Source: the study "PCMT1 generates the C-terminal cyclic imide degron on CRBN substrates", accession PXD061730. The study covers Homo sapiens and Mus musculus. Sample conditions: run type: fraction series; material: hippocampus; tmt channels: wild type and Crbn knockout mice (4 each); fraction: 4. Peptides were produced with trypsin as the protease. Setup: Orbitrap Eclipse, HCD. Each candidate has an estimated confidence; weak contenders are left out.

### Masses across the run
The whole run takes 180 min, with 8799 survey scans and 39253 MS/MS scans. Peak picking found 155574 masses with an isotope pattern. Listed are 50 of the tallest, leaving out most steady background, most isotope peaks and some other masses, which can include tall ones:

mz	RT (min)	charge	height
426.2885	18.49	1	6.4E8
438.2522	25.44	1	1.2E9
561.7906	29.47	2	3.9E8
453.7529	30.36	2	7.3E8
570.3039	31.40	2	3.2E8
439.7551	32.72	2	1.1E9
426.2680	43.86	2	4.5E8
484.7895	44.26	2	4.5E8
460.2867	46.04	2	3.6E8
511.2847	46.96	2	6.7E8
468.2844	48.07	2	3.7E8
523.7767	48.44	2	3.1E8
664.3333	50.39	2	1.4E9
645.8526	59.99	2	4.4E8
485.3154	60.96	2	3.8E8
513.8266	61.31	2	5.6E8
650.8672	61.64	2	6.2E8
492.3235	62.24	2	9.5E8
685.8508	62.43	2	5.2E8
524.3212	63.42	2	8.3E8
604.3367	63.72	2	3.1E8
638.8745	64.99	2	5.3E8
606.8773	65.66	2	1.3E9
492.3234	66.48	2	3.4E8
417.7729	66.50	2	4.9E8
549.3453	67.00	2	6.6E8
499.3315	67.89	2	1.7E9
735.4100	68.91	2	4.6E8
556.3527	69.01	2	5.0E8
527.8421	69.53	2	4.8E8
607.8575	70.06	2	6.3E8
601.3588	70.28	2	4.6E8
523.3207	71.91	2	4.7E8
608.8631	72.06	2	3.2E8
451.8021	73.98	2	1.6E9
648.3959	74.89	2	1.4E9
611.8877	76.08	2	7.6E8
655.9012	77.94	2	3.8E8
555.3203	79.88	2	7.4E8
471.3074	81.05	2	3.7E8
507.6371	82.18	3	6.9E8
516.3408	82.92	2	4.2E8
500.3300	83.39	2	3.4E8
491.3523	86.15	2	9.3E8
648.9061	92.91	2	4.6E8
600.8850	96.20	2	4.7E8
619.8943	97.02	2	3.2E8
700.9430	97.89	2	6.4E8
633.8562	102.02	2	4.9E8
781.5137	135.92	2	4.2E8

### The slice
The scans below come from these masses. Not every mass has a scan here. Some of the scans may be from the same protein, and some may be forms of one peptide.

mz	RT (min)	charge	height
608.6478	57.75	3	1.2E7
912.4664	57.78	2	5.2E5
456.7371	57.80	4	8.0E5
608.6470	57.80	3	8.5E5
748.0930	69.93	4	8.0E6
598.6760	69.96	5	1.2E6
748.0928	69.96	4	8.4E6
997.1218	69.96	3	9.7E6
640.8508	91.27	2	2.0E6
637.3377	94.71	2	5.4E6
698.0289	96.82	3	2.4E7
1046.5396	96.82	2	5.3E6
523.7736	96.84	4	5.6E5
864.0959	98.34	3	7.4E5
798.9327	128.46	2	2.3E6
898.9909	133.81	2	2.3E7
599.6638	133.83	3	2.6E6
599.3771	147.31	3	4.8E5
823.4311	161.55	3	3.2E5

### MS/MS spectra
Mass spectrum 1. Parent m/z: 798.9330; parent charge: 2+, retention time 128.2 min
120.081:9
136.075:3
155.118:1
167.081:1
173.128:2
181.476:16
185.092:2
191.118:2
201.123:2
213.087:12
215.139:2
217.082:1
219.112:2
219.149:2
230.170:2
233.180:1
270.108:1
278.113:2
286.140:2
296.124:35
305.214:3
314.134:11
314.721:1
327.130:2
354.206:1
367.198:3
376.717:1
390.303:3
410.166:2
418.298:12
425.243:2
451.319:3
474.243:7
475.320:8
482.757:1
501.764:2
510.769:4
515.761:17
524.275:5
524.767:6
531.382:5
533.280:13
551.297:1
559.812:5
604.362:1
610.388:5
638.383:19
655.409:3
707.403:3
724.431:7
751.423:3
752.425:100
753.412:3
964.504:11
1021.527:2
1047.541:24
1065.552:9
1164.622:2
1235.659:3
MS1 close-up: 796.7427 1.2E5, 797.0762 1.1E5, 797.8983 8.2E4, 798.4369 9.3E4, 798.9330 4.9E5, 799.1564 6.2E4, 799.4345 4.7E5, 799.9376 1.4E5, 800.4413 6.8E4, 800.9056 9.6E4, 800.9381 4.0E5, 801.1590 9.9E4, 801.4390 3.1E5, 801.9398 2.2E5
Best match: [TMTpro]-IGYNPDTVAFVP, probability 99%
Fragment matches:
120.081 → imm F
136.075 → imm Y
173.128 → internal-TV-CO
185.092 → internal-PD-CO
191.118 → internal-AF-CO
201.123 → internal-TV
213.087 → internal-PD
215.139 → y2
217.082 → internal-DT
219.112 → internal-AF
278.113 → internal-YN
296.124 → internal-PDT-H2O
305.214 → cleaved tag
314.134 → internal-PDT
327.130 → internal-NPD
390.303 → a1
418.298 → b1
475.320 → b2
610.388 → a3
638.383 → b3
724.431 → a4
752.425 → b4
964.504 → b6
1047.541 → b7-H2O
1065.552 → b7
1164.622 → b8
1235.659 → b9

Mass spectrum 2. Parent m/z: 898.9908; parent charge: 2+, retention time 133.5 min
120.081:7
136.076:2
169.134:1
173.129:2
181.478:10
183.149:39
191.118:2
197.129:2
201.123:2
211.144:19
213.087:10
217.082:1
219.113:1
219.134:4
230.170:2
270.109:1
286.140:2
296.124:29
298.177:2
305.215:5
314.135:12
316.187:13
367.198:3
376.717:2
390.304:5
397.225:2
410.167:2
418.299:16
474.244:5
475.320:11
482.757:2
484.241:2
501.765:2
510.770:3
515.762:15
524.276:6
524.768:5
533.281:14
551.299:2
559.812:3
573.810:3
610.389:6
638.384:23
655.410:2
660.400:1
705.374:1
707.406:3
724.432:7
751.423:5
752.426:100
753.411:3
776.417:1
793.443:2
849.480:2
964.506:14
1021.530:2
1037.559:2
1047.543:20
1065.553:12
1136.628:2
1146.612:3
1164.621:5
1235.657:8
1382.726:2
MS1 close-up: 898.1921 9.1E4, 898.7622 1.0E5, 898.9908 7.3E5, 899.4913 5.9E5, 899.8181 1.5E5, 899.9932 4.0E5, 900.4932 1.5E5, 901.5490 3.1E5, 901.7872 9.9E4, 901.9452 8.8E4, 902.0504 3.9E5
Relative to scan 1, the neutral mass is about 200.12 Da heavier. Shared peaks include that scan's b1, b2, b3, b4, b6, b7, b8 and b9.
Best match: [TMTpro]-IGYNPDTVAFVPIS, probability 99%
Fragment matches:
120.081 → imm F
136.076 → imm Y
169.134 → internal-VP-CO
183.149 → internal-PI-CO
191.118 → internal-AF-CO
197.129 → internal-VP
201.123 → y2-H2O
211.144 → internal-PI
213.087 → internal-PD
217.082 → internal-DT
219.113 → internal-AF
219.134 → y2
296.124 → internal-PDT-H2O
298.177 → y3-H2O
305.215 → cleaved tag
314.135 → internal-PDT
316.187 → y3
390.304 → a1
418.299 → b1
475.320 → b2
484.241 → internal-PDTVA
610.389 → a3
638.384 → b3
724.432 → a4
752.426 → b4
849.480 → b5
964.506 → b6
1037.559 → a7
1047.543 → b7-H2O
1065.553 → b7
1136.628 → a8
1146.612 → b8-H2O
1164.621 → b8
1235.657 → b9
1382.726 → b10

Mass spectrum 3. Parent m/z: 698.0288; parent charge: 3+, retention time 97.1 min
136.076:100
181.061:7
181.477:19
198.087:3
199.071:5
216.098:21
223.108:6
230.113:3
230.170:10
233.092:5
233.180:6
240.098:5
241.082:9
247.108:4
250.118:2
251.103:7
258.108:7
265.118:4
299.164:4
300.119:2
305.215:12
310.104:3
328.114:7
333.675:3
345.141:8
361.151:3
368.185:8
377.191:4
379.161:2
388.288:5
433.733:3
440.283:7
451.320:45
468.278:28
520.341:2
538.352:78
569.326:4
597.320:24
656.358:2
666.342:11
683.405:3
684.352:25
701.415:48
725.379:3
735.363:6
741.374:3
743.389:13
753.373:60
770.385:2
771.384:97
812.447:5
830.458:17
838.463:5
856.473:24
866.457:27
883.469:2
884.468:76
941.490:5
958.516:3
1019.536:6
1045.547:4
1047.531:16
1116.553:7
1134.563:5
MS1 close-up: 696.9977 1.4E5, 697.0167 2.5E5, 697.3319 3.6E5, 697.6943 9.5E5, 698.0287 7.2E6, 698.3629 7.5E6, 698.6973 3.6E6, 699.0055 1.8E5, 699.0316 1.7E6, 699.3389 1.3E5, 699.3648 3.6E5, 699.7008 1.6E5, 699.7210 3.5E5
Best match: [TMTpro]-YESSLYSQEYSK[TMTpro], probability 99%
Fragment matches:
136.076 → imm Y
198.087 → internal-SQ-H2O
216.098 → internal-SQ
223.108 → internal-YS-CO
230.113 → internal-QE-CO
233.092 → internal-YS-H2O
240.098 → internal-QE-H2O
251.103 → internal-YS
258.108 → internal-QE
305.215 → cleaved tag
345.141 → internal-SQE
361.151 → internal-YSQ-H2O
379.161 → internal-YSQ
440.283 → a1
451.320 → y1
468.278 → b1
520.341 → y2-H2O
538.352 → y2
569.326 → a2
597.320 → b2
656.358 → a3
666.342 → b3-H2O
683.405 → y3-H2O
684.352 → b3
701.415 → y3
743.389 → a4
753.373 → b4-H2O
771.384 → b4
812.447 → y4-H2O
830.458 → y4
856.473 → a5
866.457 → b5-H2O
884.468 → b5
941.490 → y5-NH3
958.516 → y5
1019.536 → a6
1045.547 → y6
1047.531 → b6
1116.553 → b7-H2O
1134.563 → b7

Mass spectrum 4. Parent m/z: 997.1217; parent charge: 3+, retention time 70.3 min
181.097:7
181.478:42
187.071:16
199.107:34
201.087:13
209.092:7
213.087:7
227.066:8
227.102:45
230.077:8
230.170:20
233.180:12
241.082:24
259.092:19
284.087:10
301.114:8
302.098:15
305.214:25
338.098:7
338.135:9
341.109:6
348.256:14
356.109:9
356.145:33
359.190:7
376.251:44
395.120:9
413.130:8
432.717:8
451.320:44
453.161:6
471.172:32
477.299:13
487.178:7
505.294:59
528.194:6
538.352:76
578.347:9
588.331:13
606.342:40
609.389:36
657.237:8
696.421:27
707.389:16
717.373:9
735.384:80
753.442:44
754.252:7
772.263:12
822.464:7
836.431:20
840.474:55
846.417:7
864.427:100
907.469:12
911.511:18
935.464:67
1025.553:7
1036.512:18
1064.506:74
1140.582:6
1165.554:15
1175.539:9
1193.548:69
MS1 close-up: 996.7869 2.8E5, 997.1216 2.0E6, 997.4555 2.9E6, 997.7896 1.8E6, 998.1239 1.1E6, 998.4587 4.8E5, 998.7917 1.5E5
Best match: [TMTpro]-AETEEAEEPEEDGEDNASGSASK[TMTpro], probability 99%
Fragment matches:
187.071 → internal-GE
199.107 → internal-EP-CO
201.087 → internal-EA
209.092 → internal-EP-H2O
227.102 → internal-EP
230.077 → internal-DN
241.082 → internal-EE-H2O
259.092 → internal-EE
284.087 → internal-EDG-H2O
301.114 → internal-DNA
302.098 → internal-EDG
305.214 → cleaved tag
338.135 → internal-EEP-H2O
348.256 → a1
356.145 → internal-EEP
376.251 → b1
451.320 → y1
471.172 → internal-PEED
477.299 → a2
505.294 → b2
528.194 → internal-PEEDG
538.352 → y2
578.347 → a3
588.331 → b3-H2O
606.342 → b3
609.389 → y3
657.237 → internal-PEEDGE
696.421 → y4
707.389 → a4
717.373 → b4-H2O
735.384 → b4
753.442 → y5
822.464 → y6-H2O
836.431 → a5
840.474 → y6
846.417 → b5-H2O
864.427 → b5
907.469 → a6
911.511 → y7
935.464 → b6
1025.553 → y8
1036.512 → a7
1064.506 → b7
1140.582 → y9
1165.554 → a8
1175.539 → b8-H2O
1193.548 → b8

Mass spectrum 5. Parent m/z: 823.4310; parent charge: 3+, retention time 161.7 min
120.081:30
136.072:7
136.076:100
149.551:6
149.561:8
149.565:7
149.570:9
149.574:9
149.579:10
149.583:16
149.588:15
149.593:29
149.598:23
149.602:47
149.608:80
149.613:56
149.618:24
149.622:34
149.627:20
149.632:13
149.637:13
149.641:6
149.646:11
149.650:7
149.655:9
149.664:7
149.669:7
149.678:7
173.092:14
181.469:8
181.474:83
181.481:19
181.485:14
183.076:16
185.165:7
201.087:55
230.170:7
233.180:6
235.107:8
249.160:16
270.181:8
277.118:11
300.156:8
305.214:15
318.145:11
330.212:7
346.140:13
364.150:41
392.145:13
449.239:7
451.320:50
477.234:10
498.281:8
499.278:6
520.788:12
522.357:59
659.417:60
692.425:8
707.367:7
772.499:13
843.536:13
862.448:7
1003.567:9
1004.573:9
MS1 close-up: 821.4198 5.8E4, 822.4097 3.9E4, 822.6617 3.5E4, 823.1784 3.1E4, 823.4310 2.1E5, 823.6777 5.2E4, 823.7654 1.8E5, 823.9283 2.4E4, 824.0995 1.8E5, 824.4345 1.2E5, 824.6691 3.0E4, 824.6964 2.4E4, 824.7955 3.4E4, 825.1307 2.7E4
Best match: EAYLVGLFEDTNLC[Carbamidomethyl]AIHAK[TMTpro], probability 99%
Fragment matches:
120.081 → imm F
136.076 → imm Y
173.092 → a2
183.076 → b2-H2O
201.087 → b2
270.181 → internal-LVG
305.214 → cleaved tag
330.212 → y3^2
346.140 → b3-H2O
364.150 → b3
392.145 → internal-FED
449.239 → a4
451.320 → y1
477.234 → b4
522.357 → y2
659.417 → y3
772.499 → y4
843.536 → y5
1003.567 → y6
1004.573 → y6 13C

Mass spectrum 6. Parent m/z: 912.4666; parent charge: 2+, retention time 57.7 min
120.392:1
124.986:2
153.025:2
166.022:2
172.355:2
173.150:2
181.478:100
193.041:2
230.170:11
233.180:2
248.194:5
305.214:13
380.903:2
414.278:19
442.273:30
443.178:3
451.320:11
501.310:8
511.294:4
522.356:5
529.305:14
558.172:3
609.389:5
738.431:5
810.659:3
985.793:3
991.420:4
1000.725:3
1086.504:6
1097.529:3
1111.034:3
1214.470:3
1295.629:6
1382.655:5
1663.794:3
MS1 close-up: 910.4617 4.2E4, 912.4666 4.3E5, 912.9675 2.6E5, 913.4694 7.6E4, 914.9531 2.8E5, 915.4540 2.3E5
Best match: [TMTpro]-HSPTEDDESAK[TMTpro], probability 99%
Fragment matches:
305.214 → cleaved tag
414.278 → a1
442.273 → b1
443.178 → internal-PTED
451.320 → y1
501.310 → a2
511.294 → b2-H2O
522.356 → y2
529.305 → b2
609.389 → y3
738.431 → y4
1086.504 → b7
1097.529 → y7
1295.629 → y9
1382.655 → y10

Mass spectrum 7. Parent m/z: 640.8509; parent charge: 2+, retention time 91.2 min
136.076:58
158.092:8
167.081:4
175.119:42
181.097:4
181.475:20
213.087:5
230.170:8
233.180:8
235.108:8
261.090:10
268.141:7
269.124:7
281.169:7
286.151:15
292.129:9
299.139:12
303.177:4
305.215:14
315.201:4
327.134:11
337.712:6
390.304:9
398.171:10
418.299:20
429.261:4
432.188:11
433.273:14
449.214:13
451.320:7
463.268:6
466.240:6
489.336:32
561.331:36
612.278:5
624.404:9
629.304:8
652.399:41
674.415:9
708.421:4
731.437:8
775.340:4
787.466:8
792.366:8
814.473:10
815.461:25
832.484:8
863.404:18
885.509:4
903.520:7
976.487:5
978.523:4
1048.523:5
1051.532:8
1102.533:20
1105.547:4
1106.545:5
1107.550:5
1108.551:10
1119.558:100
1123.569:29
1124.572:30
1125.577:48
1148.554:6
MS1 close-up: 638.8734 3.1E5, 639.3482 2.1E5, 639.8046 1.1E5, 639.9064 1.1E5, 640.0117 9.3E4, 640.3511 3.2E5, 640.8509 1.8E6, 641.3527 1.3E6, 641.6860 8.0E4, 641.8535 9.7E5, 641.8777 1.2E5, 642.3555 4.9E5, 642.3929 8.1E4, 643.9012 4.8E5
Best match: [TMTpro]-LAYYYQR, probability 99%
Fragment matches:
136.076 → imm Y
158.092 → y1-NH3
175.119 → y1
286.151 → y2-NH3
303.177 → y2
305.215 → cleaved tag
390.304 → a1
398.171 → internal-AYY
418.299 → b1
449.214 → y3-NH3
466.240 → y3
489.336 → b2
612.278 → y4-NH3
624.404 → a3
629.304 → y4
652.399 → b3
775.340 → y5-NH3
787.466 → a4
792.366 → y5
815.461 → b4
863.404 → y6
978.523 → b5

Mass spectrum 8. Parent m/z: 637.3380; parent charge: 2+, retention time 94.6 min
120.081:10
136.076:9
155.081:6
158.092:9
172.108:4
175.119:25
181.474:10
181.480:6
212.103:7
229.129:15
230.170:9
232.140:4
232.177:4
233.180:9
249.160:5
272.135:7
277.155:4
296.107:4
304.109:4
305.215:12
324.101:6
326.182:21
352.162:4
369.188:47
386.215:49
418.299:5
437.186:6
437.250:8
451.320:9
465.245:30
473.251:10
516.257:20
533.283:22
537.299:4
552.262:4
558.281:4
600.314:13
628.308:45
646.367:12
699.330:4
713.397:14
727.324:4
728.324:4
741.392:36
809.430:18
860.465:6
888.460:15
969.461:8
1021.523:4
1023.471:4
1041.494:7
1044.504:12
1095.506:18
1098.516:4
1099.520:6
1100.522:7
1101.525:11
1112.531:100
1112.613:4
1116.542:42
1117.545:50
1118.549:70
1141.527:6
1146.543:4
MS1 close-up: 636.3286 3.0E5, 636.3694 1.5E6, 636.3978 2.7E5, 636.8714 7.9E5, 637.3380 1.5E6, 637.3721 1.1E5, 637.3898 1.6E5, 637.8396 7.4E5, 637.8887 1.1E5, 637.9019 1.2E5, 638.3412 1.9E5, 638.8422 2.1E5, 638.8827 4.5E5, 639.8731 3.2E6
Best match: [TMTpro]-C[Carbamidomethyl]YIFPGGR, probability 99%
Fragment matches:
120.081 → imm F
136.076 → imm Y
155.081 → internal-PG
158.092 → y1-NH3
175.119 → y1
212.103 → internal-PGG
232.140 → y2
249.160 → internal-YI-CO
272.135 → y3-NH3
277.155 → internal-YI
305.215 → cleaved tag
369.188 → y4-NH3
386.215 → y4
437.250 → a1
465.245 → b1
516.257 → y5-NH3
533.283 → y5
600.314 → a2
628.308 → b2
646.367 → y6
713.397 → a3
741.392 → b3
809.430 → y7
860.465 → a4
888.460 → b4

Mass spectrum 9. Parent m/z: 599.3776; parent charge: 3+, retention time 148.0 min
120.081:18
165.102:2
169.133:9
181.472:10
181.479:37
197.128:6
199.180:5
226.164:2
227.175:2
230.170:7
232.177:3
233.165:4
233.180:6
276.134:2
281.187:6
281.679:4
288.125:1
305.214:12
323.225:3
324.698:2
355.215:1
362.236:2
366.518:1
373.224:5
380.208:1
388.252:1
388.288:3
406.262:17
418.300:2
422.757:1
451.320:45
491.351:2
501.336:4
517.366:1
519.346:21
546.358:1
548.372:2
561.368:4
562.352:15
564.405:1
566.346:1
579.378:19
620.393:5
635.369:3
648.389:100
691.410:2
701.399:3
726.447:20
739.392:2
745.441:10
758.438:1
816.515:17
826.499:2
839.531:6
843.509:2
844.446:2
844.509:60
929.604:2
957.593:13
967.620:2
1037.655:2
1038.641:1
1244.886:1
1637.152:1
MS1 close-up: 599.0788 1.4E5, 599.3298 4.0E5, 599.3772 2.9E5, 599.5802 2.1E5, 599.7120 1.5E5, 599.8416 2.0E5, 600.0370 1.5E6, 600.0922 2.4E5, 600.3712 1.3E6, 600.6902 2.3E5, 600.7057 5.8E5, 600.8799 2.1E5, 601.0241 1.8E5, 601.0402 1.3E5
Best match: [TMTpro]-TIEPVILFQK[TMTpro], probability 99%
Fragment matches:
120.081 → imm F
169.133 → internal-PV-CO
197.128 → internal-PV
199.180 → internal-IL-CO
226.164 → y1^2
227.175 → internal-IL
276.134 → internal-FQ
281.679 → y2-NH3^2
305.214 → cleaved tag
355.215 → y3-NH3^2
406.262 → b1
451.320 → y1
491.351 → a2
501.336 → b2-H2O
519.346 → b2
561.368 → y2-H2O
562.352 → y2-NH3
579.378 → y2
620.393 → a3
648.389 → b3
726.447 → y3
745.441 → b4
816.515 → a5
826.499 → b5-H2O
839.531 → y4
844.509 → b5
929.604 → a6
957.593 → b6

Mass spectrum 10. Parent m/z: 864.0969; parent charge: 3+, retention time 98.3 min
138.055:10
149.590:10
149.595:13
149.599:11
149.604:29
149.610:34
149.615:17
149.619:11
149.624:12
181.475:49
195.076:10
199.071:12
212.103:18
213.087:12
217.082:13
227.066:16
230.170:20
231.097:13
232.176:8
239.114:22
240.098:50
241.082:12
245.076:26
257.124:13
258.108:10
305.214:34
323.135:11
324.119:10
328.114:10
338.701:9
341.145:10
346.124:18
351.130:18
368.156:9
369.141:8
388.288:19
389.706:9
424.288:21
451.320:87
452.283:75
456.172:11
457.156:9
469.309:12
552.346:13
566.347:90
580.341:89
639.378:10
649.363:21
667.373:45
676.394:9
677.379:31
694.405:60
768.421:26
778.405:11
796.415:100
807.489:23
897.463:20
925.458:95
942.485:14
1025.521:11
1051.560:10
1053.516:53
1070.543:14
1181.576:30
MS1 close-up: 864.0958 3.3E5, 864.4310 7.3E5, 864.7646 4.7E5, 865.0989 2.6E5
Best match: [TMTpro]-FQSEEQQQTEDELQDK[TMTpro], probability 99%
Fragment matches:
199.071 → internal-SE-H2O
213.087 → internal-TE-H2O
217.082 → internal-SE
227.066 → internal-ED-H2O
231.097 → internal-TE
240.098 → internal-EQ-H2O
245.076 → internal-ED
257.124 → internal-QQ
258.108 → internal-EQ
305.214 → cleaved tag
328.114 → internal-SEE-H2O
338.701 → y3-H2O^2
346.124 → internal-SEE
424.288 → a1
451.320 → y1
452.283 → b1
552.346 → a2
566.347 → y2
580.341 → b2
639.378 → a3
649.363 → b3-H2O
667.373 → b3
676.394 → y3-H2O
677.379 → y3-NH3
694.405 → y3
768.421 → a4
778.405 → b4-H2O
796.415 → b4
807.489 → y4
897.463 → a5
925.458 → b5
1025.521 → a6
1051.560 → y6
1053.516 → b6
1181.576 → b7

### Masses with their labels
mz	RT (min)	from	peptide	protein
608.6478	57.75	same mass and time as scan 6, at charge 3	[TMTpro]-HSPTEDDESAK[TMTpro]	Map1b
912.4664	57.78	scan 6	[TMTpro]-HSPTEDDESAK[TMTpro]	Map1b
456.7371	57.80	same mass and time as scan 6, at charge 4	[TMTpro]-HSPTEDDESAK[TMTpro]	Map1b
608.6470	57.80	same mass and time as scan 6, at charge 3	[TMTpro]-HSPTEDDESAK[TMTpro]	Map1b
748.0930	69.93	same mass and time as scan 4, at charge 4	[TMTpro]-AETEEAEEPEEDGEDNASGSASK[TMTpro]	Map1b
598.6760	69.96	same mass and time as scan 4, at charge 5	[TMTpro]-AETEEAEEPEEDGEDNASGSASK[TMTpro]	Map1b
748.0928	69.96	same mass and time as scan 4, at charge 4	[TMTpro]-AETEEAEEPEEDGEDNASGSASK[TMTpro]	Map1b
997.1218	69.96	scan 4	[TMTpro]-AETEEAEEPEEDGEDNASGSASK[TMTpro]	Map1b
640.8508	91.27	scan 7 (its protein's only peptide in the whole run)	[TMTpro]-LAYYYQR	Srp54 (rests on one peptide)
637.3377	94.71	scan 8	[TMTpro]-C[Carbamidomethyl]YIFPGGR	Map1b (or a close relative)
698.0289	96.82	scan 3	[TMTpro]-YESSLYSQEYSK[TMTpro]	Map1b
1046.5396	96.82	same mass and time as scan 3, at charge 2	[TMTpro]-YESSLYSQEYSK[TMTpro]	Map1b
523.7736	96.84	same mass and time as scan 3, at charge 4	[TMTpro]-YESSLYSQEYSK[TMTpro]	Map1b
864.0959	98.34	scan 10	[TMTpro]-FQSEEQQQTEDELQDK[TMTpro]	CSN2 of Bos taurus, a contaminant
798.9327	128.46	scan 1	[TMTpro]-IGYNPDTVAFVP	Eef1a1 (or a close relative)
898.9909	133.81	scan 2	[TMTpro]-IGYNPDTVAFVPIS	Eef1a1 (or a close relative)
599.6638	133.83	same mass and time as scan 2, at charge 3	[TMTpro]-IGYNPDTVAFVPIS	Eef1a1 (or a close relative)
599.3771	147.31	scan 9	[TMTpro]-TIEPVILFQK[TMTpro]	Map1b
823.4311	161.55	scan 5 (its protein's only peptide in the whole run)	EAYLVGLFEDTNLC[Carbamidomethyl]AIHAK[TMTpro]	H3-3a (or a close relative) (rests on one peptide)

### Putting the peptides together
- Scans 1 and 2: 2 peptides of Elongation factor 1-alpha 1 (Eef1a1, P10126). These scans cover residues 181-194 of its 462 residues. Each could also come from a close relative.
- Scans 3, 4, 6, 8 and 9: 5 peptides of Microtubule-associated protein 1B (Map1b, P14873). These scans cover residues 262-269, 405-414, 943-976 and 1162-1173 of its 2464 residues. 1 of the peptides could also come from a close relative.